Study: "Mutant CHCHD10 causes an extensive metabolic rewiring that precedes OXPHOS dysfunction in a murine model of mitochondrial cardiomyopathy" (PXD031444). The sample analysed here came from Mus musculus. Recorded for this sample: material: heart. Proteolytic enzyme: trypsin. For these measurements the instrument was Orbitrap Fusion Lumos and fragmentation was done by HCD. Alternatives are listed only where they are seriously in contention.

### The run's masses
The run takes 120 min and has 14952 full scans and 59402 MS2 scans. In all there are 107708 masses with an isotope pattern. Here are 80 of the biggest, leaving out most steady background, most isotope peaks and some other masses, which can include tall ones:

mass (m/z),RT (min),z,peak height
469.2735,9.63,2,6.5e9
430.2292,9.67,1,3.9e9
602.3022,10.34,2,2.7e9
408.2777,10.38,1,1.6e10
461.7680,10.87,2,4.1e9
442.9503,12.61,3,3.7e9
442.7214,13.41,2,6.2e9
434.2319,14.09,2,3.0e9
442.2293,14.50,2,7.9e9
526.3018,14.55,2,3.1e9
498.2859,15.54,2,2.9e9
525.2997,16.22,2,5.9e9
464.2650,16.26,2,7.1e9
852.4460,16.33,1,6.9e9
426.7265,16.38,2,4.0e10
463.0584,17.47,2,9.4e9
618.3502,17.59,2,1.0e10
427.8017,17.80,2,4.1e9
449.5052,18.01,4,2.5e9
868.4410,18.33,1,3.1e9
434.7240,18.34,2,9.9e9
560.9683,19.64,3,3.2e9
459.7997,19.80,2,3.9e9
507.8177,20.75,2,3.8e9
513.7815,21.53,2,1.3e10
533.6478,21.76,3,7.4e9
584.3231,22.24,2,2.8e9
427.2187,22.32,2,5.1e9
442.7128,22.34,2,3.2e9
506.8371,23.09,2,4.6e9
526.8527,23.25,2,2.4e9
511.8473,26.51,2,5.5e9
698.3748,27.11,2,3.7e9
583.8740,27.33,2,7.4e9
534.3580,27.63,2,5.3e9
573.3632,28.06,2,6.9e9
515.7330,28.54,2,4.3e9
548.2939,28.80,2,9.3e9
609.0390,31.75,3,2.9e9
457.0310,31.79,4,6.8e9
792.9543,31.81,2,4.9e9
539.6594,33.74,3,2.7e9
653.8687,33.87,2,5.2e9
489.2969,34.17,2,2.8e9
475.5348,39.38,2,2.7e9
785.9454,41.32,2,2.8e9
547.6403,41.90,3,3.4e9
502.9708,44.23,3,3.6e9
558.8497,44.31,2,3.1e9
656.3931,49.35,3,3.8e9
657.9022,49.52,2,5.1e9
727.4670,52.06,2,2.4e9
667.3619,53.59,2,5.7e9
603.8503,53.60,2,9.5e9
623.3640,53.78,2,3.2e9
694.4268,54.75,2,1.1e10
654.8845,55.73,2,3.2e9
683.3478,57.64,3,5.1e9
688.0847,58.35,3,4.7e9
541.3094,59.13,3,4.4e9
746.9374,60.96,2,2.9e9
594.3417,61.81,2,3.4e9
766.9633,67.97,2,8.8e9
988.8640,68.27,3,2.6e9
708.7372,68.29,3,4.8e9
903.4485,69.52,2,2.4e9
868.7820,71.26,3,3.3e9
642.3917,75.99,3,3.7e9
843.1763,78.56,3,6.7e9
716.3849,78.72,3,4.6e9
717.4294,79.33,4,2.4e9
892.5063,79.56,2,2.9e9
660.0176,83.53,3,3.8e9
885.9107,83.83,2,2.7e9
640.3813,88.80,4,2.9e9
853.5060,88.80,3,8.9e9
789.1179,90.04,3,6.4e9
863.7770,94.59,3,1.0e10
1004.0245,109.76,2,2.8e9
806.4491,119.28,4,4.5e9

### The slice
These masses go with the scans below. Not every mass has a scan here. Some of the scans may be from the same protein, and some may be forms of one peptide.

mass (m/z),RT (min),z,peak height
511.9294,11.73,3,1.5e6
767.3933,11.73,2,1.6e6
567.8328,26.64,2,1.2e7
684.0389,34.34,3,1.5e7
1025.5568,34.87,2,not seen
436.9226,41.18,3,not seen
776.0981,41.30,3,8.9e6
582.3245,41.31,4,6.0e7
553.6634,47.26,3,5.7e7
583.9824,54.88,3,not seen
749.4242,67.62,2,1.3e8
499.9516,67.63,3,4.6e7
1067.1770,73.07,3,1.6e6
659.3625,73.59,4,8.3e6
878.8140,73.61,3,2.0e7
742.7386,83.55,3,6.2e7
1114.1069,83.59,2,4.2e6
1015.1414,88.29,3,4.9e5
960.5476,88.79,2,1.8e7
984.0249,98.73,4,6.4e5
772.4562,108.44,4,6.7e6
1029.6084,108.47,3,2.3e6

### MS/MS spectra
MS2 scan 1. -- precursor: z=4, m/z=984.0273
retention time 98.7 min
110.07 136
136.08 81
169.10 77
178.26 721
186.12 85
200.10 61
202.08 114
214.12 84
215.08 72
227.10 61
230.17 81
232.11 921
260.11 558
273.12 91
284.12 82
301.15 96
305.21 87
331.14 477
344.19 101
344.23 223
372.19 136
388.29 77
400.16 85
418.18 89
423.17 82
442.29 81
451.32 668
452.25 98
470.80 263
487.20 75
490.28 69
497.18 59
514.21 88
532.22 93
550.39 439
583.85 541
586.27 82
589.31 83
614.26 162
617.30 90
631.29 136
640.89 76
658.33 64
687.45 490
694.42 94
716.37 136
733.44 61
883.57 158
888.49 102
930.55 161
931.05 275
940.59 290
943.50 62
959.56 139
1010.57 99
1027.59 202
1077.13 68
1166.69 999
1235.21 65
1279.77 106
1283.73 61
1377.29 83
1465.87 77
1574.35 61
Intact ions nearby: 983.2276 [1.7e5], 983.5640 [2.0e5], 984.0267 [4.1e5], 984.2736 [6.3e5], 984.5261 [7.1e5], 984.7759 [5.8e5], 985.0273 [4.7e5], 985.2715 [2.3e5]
Interpretation: C[Carbamidomethyl]VASNVYGMAQSVVNLSVHGPPTVSVLPEGPVHVK[TMTpro] (almost certain)
Fragment matches:
110.07	imm H
136.08	imm Y
186.12	int. NV-CO
200.10	int. AQ
202.08	int. SN
214.12	int. NV
227.10	int. PE
232.11	a2
260.11	b2
273.12	int. ASN
284.12	int. PEG
301.15	int. SNV
305.21	cleaved tag
331.14	b3
344.23	y3^2
372.19	int. VASN
400.16	b4-H2O
418.18	b4
423.17	int. YGMA
442.29	y5^2
451.32	y1
470.80	y6^2
514.21	b5-H2O
532.22	b5
550.39	y2
583.85	y8^2
614.26	b6-NH3
617.30	int. PEGPVH
631.29	b6
687.45	y3
733.44	y11^2
883.57	y5
930.55	y15^2
931.05	y15^2 13C
940.59	y6
1027.59	y17^2
1077.13	y18^2
1166.69	y8
1279.77	y9
1283.73	y22^2
1465.87	y11

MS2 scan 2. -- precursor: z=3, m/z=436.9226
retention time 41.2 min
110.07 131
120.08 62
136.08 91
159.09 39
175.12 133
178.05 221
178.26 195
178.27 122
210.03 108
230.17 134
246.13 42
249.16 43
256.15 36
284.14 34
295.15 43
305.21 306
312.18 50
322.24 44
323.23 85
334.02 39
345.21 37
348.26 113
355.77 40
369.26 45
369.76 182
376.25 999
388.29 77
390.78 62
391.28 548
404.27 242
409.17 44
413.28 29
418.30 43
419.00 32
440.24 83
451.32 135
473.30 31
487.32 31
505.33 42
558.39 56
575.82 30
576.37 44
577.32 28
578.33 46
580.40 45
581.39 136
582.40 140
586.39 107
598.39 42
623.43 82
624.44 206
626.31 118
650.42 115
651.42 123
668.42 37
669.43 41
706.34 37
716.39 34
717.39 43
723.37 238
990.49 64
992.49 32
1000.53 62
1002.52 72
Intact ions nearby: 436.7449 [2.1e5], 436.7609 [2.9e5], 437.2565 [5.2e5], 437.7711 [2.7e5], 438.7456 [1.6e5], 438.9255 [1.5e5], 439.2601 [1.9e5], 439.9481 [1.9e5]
Interpretation: [TMTpro]-APLPWQHR (almost certain)
Fragment matches:
110.07	imm H
159.09	imm W
175.12	y1
295.15	y2-NH3
305.21	cleaved tag
312.18	y2
348.26	a1
376.25	b1
440.24	y3
473.30	b2
558.39	a3
586.39	b3
626.31	y4
706.34	y5-NH3
723.37	y5

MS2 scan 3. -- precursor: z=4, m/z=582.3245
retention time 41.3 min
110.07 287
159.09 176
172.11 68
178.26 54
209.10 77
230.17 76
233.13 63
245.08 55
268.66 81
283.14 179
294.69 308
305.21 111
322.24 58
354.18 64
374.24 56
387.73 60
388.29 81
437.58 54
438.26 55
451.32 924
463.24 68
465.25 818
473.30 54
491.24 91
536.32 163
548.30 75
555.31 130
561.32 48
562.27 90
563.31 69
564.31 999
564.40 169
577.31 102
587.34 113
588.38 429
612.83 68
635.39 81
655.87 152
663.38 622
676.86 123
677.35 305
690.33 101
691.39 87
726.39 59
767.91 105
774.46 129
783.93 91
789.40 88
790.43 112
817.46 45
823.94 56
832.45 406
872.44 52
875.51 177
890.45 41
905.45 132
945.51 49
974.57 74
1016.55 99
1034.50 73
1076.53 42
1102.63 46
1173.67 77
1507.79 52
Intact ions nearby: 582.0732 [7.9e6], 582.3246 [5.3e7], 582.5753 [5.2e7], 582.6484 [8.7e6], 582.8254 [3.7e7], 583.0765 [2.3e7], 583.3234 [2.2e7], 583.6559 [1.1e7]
Interpretation: [TMTpro]-C[Carbamidomethyl]VVPGQAHAQVTWHK[TMTpro] (almost certain)
Fragment matches:
110.07	imm H
159.09	imm W
209.10	int. AH
283.14	int. PGQ
294.69	y2^2
305.21	cleaved tag
354.18	int. PGQA
387.73	y3^2
437.58	y8^3
438.26	y4^2
451.32	y1
465.25	b1
491.24	int. PGQAH
536.32	a2
555.31	y12^3
562.27	int. PGQAHA
564.31	b2
577.31	b8^2
587.34	y7^2
588.38	y2
612.83	b9^2
635.39	a3
655.87	y8^2
663.38	b3
676.86	b10^2
691.39	y9^2
726.39	b11^2
767.91	b12-H2O^2
774.46	y3
783.93	y11^2
817.46	b5
823.94	y12-NH3^2
832.45	y12^2
875.51	y4
945.51	b6
974.57	y5
1016.55	b7
1102.63	y6
1173.67	y7

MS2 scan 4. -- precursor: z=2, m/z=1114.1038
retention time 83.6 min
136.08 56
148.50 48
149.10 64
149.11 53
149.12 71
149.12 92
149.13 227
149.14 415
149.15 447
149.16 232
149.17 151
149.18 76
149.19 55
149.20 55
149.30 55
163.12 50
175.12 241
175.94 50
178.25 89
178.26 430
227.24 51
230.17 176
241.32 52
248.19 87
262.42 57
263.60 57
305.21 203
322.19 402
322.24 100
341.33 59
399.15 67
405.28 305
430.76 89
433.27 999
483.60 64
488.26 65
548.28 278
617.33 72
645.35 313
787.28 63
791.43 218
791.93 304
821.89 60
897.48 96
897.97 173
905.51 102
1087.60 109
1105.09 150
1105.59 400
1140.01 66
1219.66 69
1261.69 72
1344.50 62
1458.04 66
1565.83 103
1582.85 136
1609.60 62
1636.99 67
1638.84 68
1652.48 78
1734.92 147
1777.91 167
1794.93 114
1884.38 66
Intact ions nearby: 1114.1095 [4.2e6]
Interpretation: [TMTpro]-QPDFISFGLVGGRPEFR with an M+1 precursor (more likely than not)
Fragment matches:
175.12	y1
305.21	cleaved tag
322.19	y2
405.28	a1
433.27	b1
548.28	y4
645.35	b3
791.43	y14^2
791.93	y14^2 13C
897.48	y16^2
897.97	y16^2 13C
905.51	b5
1087.60	y10
1105.09	p-NH3^2
1105.59	p-NH3^2 13C

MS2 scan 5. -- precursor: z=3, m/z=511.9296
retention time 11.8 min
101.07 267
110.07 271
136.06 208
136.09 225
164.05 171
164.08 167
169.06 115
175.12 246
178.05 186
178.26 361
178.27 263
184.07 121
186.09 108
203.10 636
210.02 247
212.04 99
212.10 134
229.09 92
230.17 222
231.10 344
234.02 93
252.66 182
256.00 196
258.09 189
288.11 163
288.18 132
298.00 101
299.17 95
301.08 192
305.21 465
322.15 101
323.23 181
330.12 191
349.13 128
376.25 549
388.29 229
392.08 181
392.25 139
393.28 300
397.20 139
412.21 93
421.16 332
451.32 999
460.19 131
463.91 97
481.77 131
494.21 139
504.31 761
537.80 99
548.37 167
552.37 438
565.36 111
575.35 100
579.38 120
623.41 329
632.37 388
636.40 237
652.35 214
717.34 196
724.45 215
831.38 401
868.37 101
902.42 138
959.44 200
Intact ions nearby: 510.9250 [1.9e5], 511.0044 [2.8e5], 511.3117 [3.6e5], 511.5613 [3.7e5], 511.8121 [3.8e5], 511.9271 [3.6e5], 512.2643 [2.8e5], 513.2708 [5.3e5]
Interpretation: [TMTpro]-AQAGANTRPC[Carbamidomethyl]PS (almost certain)
Fragment matches:
101.07	imm Q
203.10	y2
305.21	cleaved tag
376.25	b1
460.19	y4
504.31	b2
537.80	b8^2
575.35	b3
632.37	b4
717.34	y6
831.38	y7
959.44	y9

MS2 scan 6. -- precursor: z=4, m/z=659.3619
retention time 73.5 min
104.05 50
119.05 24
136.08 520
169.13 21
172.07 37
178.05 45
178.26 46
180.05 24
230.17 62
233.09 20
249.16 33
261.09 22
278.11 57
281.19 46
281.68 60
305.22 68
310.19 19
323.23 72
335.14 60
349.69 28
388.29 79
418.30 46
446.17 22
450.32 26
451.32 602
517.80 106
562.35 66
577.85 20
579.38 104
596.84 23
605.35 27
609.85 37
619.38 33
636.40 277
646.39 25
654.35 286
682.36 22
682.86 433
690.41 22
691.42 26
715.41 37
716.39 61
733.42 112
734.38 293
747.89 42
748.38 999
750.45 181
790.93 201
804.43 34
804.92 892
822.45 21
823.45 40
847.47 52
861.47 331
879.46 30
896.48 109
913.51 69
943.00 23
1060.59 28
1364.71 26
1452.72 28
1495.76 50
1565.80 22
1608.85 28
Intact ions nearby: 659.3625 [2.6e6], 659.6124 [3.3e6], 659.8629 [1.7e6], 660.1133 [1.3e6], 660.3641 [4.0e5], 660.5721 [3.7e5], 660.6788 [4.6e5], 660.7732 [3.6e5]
Interpretation: [TMTpro]-ITFRPDSADGMLLYNGQK[TMTpro] (almost certain)
Fragment matches:
104.05	imm M
136.08	imm Y
172.07	int. NG
278.11	int. YN
281.68	y2-NH3^2
305.22	cleaved tag
310.19	y3-NH3^2
335.14	int. YNG
418.30	b1
451.32	y1
517.80	b6^2
562.35	y2-NH3
579.38	y2
596.84	b8^2
619.38	y3-NH3
636.40	y3
654.35	b9^2
682.86	b10^2
733.42	y4-NH3
748.38	b11^2
750.45	y4
804.92	b12^2
861.47	b13^2
896.48	y5-NH3
913.51	y5
943.00	b14^2
1364.71	b10
1495.76	b11
1608.85	b12

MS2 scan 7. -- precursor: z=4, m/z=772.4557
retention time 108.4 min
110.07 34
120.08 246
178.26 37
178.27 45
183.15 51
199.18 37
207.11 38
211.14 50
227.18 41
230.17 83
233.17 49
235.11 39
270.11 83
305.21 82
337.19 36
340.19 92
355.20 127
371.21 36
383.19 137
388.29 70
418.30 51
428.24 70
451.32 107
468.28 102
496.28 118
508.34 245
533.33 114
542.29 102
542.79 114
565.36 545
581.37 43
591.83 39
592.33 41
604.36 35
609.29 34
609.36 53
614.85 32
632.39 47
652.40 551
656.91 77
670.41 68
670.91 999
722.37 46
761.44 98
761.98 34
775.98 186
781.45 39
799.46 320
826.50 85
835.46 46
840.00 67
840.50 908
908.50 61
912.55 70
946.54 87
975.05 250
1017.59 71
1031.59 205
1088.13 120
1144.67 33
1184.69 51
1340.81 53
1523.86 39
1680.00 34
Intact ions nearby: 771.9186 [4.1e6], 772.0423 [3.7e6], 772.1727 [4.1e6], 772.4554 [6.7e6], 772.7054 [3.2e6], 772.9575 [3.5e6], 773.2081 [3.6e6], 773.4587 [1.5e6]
Interpretation: [TMTpro]-LDVEFK[TMTpro]PLEPN[Deamidated]GILLFSGGK[TMTpro] (highly likely)
Fragment matches:
120.08	imm F
183.15	int. PL-CO
199.18	int. IL-CO
207.11	int. FS-CO
211.14	int. PL
227.18	int. IL
235.11	int. FS
270.11	int. PN[Deamidated]G
305.21	cleaved tag
340.19	int. PLE
383.19	int. PN[Deamidated]GI
418.30	b1
451.32	y1
496.28	int. PN[Deamidated]GIL
508.34	y2
533.33	b2
565.36	y3
609.29	int. PLEPN[Deamidated]G
609.36	int. PN[Deamidated]GILL
632.39	b3
652.40	y4
670.91	b6^2
761.44	b4
775.98	b8^2
781.45	y5-H2O
799.46	y5
840.50	b9^2
908.50	b5
912.55	y6
946.54	b11^2
975.05	b12^2
1031.59	b13^2
1088.13	b14^2
1144.67	b15^2
1340.81	b6
1680.00	b9

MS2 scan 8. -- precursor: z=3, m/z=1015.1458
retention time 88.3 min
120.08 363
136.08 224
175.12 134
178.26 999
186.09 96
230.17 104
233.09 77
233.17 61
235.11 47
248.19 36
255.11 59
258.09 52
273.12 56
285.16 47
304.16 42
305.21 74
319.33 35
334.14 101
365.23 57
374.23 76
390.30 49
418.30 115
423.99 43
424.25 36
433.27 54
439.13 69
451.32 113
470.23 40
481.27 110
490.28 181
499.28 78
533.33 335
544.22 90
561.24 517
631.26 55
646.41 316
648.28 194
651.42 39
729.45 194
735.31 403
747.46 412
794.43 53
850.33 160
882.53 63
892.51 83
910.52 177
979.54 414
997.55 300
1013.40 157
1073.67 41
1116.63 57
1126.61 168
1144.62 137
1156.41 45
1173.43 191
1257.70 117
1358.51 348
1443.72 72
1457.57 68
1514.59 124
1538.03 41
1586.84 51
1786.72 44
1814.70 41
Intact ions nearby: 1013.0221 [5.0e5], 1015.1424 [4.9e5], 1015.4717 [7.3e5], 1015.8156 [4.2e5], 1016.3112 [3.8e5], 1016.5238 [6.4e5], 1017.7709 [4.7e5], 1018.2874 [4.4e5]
Interpretation: [TMTpro]-LDLTYSFLGSQGVGQC[Carbamidomethyl]YDSSPC[Carbamidomethyl]ER (almost certain)
Fragment matches:
120.08	imm F
136.08	imm Y
175.12	y1
186.09	int. QG
235.11	int. SF
255.11	int. GSQ-H2O
258.09	int. PC[Carbamidomethyl]
273.12	int. GSQ
285.16	int. QGV
304.16	y2
305.21	cleaved tag
390.30	a1
418.30	b1
439.13	int. C[Carbamidomethyl]YD
533.33	b2
544.22	y4-NH3
561.24	y4
631.26	y5-NH3
646.41	b3
648.28	y5
729.45	b4-H2O
735.31	y6
747.46	b4
850.33	y7
882.53	a5
892.51	b5-H2O
910.52	b5
979.54	b6-H2O
997.55	b6
1013.40	y8
1116.63	a7
1126.61	b7-H2O
1144.62	b7
1156.41	y9-NH3
1173.43	y9
1257.70	b8
1358.51	y11
1457.57	y12
1514.59	y13
1586.84	b12
1786.72	y16

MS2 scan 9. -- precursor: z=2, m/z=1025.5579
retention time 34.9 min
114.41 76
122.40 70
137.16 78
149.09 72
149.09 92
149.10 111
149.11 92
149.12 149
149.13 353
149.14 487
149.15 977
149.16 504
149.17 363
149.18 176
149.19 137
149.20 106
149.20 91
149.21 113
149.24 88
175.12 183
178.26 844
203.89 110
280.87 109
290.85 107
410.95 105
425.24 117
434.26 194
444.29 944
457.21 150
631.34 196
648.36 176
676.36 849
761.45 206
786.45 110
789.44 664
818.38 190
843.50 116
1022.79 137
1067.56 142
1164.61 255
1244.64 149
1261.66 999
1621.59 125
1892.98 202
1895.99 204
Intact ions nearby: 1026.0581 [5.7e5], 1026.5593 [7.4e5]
Interpretation: [TMTpro]-EGGQLPPGHSVQDGVLR (almost certain)
Fragment matches:
175.12	y1
434.26	b1
444.29	y4
631.34	y12^2
648.36	a4
676.36	b4
761.45	a5
786.45	y7
789.44	b5
1067.56	y10
1164.61	y11
1244.64	y12-NH3
1261.66	y12

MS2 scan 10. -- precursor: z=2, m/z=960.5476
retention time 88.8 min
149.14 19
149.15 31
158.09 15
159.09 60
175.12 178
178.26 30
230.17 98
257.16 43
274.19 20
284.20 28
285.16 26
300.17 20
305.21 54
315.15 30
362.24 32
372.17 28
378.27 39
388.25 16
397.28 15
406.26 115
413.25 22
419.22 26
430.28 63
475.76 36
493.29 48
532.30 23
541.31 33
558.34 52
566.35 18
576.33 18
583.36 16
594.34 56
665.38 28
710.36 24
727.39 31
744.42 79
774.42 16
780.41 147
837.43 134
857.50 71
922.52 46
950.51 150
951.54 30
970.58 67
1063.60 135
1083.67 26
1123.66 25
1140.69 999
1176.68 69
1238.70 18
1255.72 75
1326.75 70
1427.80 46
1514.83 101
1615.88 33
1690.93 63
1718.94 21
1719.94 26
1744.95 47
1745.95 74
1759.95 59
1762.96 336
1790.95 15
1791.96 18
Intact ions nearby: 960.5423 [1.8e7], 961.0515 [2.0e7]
Interpretation: [TMTpro]-TSTADGLLLWQGVVR (almost certain)
Fragment matches:
158.09	y1-NH3
159.09	imm W
175.12	y1
257.16	y2-NH3
274.19	y2
284.20	int. GLL
285.16	int. QGV
300.17	int. LW
305.21	cleaved tag
315.15	int. WQ
372.17	int. WQG
378.27	a1
397.28	int. GLLL
406.26	b1
413.25	y4-NH3
430.28	y4
493.29	b2
541.31	y5-NH3
558.34	y5
566.35	a3
576.33	b3-H2O
594.34	b3
665.38	b4
727.39	y6-NH3
744.42	y6
780.41	b5
837.43	b6
857.50	y7
922.52	a7
950.51	b7
951.54	p-H2O^2
970.58	y8
1063.60	b8
1083.67	y9
1123.66	y10-NH3
1140.69	y10
1176.68	b9
1238.70	y11-NH3
1255.72	y11
1326.75	y12
1427.80	y13
1514.83	y14

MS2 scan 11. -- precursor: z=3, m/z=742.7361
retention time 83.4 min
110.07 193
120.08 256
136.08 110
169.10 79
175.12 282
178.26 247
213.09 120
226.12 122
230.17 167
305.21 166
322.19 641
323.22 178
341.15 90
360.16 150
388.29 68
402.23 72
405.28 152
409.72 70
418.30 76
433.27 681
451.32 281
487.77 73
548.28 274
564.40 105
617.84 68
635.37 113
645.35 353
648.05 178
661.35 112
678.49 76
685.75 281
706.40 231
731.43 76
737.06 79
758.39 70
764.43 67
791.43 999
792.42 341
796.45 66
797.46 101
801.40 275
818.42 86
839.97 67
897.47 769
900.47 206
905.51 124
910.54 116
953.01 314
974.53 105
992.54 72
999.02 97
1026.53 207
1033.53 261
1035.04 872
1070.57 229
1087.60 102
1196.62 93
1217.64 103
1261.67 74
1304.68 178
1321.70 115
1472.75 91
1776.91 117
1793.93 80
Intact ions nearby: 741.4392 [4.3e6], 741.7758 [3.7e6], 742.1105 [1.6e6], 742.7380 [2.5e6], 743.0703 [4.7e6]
Interpretation: [TMTpro]-QPDFISFGLVGGRPEFR (almost certain)
Fragment matches:
120.08	imm F
175.12	y1
213.09	int. PD
226.12	y3^2
305.21	cleaved tag
322.19	y2
360.16	int. PDF
405.28	a1
409.72	y7^2
433.27	b1
548.28	y4
617.84	y11^2
645.35	b3
661.35	y12^2
737.06	p-NH3^3
764.43	a4
791.43	y14^2
792.42	b4
801.40	y7-NH3
818.42	y7
839.97	b13^2
897.47	y16^2
900.47	y8-NH3
905.51	b5
953.01	b15^2
974.53	b6-H2O
992.54	b6
1070.57	y10-NH3
1087.60	y10
1196.62	b8
1217.64	y11-NH3
1304.68	y12-NH3
1321.70	y12
1776.91	y16-NH3
1793.93	y16

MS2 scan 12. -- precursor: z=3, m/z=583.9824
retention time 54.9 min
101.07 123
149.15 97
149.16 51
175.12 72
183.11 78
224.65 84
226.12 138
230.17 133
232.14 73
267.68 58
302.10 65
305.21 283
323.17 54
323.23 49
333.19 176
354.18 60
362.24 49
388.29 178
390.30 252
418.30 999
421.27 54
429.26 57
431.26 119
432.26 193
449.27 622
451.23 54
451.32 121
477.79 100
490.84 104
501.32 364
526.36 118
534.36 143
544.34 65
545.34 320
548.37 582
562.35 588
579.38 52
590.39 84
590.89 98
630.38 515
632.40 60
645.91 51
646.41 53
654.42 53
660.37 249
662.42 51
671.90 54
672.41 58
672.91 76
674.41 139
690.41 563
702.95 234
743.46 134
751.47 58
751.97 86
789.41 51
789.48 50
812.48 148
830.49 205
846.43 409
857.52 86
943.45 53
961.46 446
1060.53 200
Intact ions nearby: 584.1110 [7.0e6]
Interpretation: [TMTpro]-GSIQVDGEDLVTGR (almost certain)
Fragment matches:
101.07	imm Q
175.12	y1
232.14	y2
302.10	int. DGE
305.21	cleaved tag
333.19	y3
362.24	b1
421.27	a2
431.26	b2-H2O
432.26	y4
449.27	b2
534.36	a3
544.34	b3-H2O
545.34	y5
562.35	b3
660.37	y6
662.42	a4
672.41	b4-H2O
690.41	b4
789.41	y7
789.48	b5
846.43	y8
943.45	y9-H2O
961.46	y9
1060.53	y10

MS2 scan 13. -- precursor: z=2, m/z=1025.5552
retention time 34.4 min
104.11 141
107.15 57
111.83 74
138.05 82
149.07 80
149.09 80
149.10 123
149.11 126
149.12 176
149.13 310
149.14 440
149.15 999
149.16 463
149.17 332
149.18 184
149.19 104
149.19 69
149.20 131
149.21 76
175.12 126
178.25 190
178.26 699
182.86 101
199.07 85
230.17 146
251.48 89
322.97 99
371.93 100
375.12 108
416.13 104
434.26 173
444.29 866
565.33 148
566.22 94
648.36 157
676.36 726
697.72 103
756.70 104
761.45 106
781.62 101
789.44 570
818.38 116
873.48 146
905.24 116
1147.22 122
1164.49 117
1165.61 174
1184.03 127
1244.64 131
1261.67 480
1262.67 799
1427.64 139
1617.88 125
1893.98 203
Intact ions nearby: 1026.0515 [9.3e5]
Same precursor as scan 9. The peaks in common include scan 9's b1, b4, b5, y1, y4 and y12.
Interpretation: [TMTpro]-EGGQLPPGHSVQDGVLR (highly likely)
Fragment matches:
175.12	y1
434.26	b1
444.29	y4
648.36	a4
676.36	b4
761.45	a5
789.44	b5
873.48	y8
1244.64	y12-NH3
1261.67	y12

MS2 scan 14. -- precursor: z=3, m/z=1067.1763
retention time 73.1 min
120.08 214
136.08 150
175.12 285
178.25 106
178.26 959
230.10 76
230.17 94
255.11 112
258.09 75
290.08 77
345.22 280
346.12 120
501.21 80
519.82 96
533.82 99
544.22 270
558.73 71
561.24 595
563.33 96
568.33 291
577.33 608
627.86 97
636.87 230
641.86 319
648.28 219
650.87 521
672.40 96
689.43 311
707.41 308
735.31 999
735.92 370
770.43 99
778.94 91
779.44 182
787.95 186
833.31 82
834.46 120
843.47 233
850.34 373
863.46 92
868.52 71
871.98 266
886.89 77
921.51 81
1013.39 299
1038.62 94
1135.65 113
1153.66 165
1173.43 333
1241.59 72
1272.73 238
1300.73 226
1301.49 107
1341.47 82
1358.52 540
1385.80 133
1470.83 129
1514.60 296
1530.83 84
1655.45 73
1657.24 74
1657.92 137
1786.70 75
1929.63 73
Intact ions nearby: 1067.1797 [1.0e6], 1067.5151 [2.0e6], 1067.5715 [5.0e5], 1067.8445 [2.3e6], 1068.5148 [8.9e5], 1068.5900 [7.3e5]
Compared with scan 8, the neutral mass is about 156.09 Da heavier. Recurring here: scan 8's y5, y6, y7, y8, y9, y11, y13 and y16. Shifted by that mass: scan 8's b2 to 689.43 (b3 here), b6 to 1153.66 (b7 here), b7 to 1300.73 (b8 here).
Interpretation: [TMTpro]-RLDLTYSFLGSQGVGQC[Carbamidomethyl]YDSSPC[Carbamidomethyl]ER (almost certain)
Fragment matches:
120.08	imm F
136.08	imm Y
175.12	y1
230.10	int. PC[Carbamidomethyl]-CO
258.09	int. PC[Carbamidomethyl]
290.08	int. C[Carbamidomethyl]E
345.22	b3^2
346.12	int. GQC[Carbamidomethyl]
533.82	b6^2
544.22	y4-NH3
561.24	y4
568.33	b7-H2O^2
577.33	b7^2
641.86	b8-H2O^2
648.28	y5
650.87	b8^2
672.40	b3-NH3
689.43	b3
707.41	b9^2
735.31	y6
735.92	b10^2
770.43	b11-H2O^2
779.44	b11^2
833.31	y7-NH3
834.46	b12-H2O^2
843.47	b12^2
850.34	y7
863.46	b13-NH3^2
871.98	b13^2
921.51	b14^2
1013.39	y8
1135.65	b7-H2O
1153.66	b7
1173.43	y9
1272.73	a8
1300.73	b8
1301.49	y10
1341.47	y11-NH3
1358.52	y11
1470.83	b10
1514.60	y13
1786.70	y16

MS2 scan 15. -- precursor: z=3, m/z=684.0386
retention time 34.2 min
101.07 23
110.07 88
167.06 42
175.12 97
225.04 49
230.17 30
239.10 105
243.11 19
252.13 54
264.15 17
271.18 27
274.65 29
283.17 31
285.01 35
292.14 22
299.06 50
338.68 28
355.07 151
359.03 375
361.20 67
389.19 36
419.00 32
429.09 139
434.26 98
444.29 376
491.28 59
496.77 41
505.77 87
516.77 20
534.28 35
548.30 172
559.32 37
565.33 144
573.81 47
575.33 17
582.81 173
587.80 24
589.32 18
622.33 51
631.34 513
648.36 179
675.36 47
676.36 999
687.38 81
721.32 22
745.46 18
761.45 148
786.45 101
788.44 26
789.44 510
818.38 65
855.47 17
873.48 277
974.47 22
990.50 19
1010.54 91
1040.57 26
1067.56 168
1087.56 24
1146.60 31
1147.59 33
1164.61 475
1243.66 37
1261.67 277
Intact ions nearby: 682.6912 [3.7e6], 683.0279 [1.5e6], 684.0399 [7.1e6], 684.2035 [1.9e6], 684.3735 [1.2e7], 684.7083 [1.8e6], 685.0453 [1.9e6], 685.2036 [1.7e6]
The same neutral mass as scan 13, in a different charge state and at about the same time. The peaks in common include scan 13's b1, b4, b5, y1, y4, y8 and y12.
Interpretation: [TMTpro]-EGGQLPPGHSVQDGVLR (almost certain)
Fragment matches:
101.07	imm Q
110.07	imm H
175.12	y1
243.11	int. GGQ
252.13	int. PPG
271.18	y2-NH3
292.14	int. PGH
389.19	int. PPGH
434.26	b1
444.29	y4
491.28	b2
496.77	y9-H2O^2
505.77	y9^2
534.28	y10^2
548.30	b3
559.32	y5
573.81	y11-H2O^2
582.81	y11^2
589.32	b9^2
622.33	y12-H2O^2
631.34	y12^2
648.36	a4
676.36	b4
687.38	y6
761.45	a5
786.45	y7
789.44	b5
855.47	y8-H2O
873.48	y8
1010.54	y9
1040.57	b8
1067.56	y10
1146.60	y11-H2O
1147.59	y11-NH3
1164.61	y11
1243.66	y12-H2O
1261.67	y12

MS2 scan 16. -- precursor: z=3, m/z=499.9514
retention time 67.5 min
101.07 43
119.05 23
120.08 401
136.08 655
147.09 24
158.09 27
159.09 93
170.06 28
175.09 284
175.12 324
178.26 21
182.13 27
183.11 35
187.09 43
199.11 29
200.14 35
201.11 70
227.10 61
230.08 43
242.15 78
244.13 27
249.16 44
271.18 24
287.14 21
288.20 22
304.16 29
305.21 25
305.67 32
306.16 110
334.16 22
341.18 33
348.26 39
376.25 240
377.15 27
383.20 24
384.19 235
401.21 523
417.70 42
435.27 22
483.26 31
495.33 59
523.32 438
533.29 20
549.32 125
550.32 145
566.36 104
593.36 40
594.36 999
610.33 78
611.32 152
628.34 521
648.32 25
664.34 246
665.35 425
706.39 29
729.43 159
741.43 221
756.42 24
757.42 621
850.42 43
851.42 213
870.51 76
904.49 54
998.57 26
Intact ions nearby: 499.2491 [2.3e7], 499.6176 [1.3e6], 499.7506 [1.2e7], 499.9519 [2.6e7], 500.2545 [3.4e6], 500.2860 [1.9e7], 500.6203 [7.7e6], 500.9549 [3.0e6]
Interpretation: [TMTpro]-AFAYLQVPER (almost certain)
Fragment matches:
101.07	imm Q
120.08	imm F
136.08	imm Y
158.09	y1-NH3
175.12	y1
199.11	int. PE-CO
201.11	y3^2
227.10	int. PE
242.15	int. LQ
287.14	y2-NH3
304.16	y2
305.21	cleaved tag
305.67	y5-H2O^2
306.16	y5-NH3^2
348.26	a1
376.25	b1
383.20	y3-H2O
384.19	y3-NH3
401.21	y3
483.26	y4-NH3
495.33	a2
523.32	b2
566.36	a3
594.36	b3
610.33	y5-H2O
611.32	y5-NH3
628.34	y5
729.43	a4
741.43	y6
757.42	b4
870.51	b5
904.49	y7
998.57	b6

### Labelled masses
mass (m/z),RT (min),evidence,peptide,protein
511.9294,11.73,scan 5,[TMTpro]-AQAGANTRPC[Carbamidomethyl]PS,Hspg2
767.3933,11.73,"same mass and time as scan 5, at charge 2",[TMTpro]-AQAGANTRPC[Carbamidomethyl]PS,Hspg2
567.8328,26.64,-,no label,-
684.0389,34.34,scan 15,[TMTpro]-EGGQLPPGHSVQDGVLR,Hspg2
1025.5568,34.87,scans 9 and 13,[TMTpro]-EGGQLPPGHSVQDGVLR,Hspg2
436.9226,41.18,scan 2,[TMTpro]-APLPWQHR,Hspg2
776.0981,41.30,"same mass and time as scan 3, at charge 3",[TMTpro]-C[Carbamidomethyl]VVPGQAHAQVTWHK[TMTpro],Hspg2
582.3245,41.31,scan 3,[TMTpro]-C[Carbamidomethyl]VVPGQAHAQVTWHK[TMTpro],Hspg2
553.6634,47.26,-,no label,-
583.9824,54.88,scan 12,[TMTpro]-GSIQVDGEDLVTGR,Hspg2
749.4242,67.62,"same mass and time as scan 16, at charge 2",[TMTpro]-AFAYLQVPER,Hspg2
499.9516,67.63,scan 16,[TMTpro]-AFAYLQVPER,Hspg2
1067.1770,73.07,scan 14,[TMTpro]-RLDLTYSFLGSQGVGQC[Carbamidomethyl]YDSSPC[Carbamidomethyl]ER,Hspg2
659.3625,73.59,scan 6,[TMTpro]-ITFRPDSADGMLLYNGQK[TMTpro],Hspg2
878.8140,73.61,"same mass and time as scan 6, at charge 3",[TMTpro]-ITFRPDSADGMLLYNGQK[TMTpro],Hspg2
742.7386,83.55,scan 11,[TMTpro]-QPDFISFGLVGGRPEFR,Hspg2
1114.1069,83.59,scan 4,[TMTpro]-QPDFISFGLVGGRPEFR with an M+1 precursor (uncertain),"Hspg2, if the peptide is right"
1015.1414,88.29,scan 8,[TMTpro]-LDLTYSFLGSQGVGQC[Carbamidomethyl]YDSSPC[Carbamidomethyl]ER,Hspg2
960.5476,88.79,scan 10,[TMTpro]-TSTADGLLLWQGVVR,Hspg2
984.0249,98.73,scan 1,C[Carbamidomethyl]VASNVYGMAQSVVNLSVHGPPTVSVLPEGPVHVK[TMTpro],Hspg2
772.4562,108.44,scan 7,[TMTpro]-LDVEFK[TMTpro]PLEPN[Deamidated]GILLFSGGK[TMTpro],Hspg2
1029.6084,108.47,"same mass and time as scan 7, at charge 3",[TMTpro]-LDVEFK[TMTpro]PLEPN[Deamidated]GILLFSGGK[TMTpro],Hspg2

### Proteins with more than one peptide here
- Scans 1, 2, 3, 5, 6, 7, 8, 9, 10, 11, 12, 13, 14, 15 and 16: 13 peptides of Basement membrane-specific heparan sulfate proteoglycan core protein (Hspg2, Q05793). These scans cover residues 2170-2184, 2413-2447, 2571-2578, 2757-2773, 2973-2982, 3011-3028, 3038-3054, 3270-3289, 3403-3427, 3553-3567, 3621-3634 and 3696-3707 of its 3707 residues. Scan 4 may belong here too.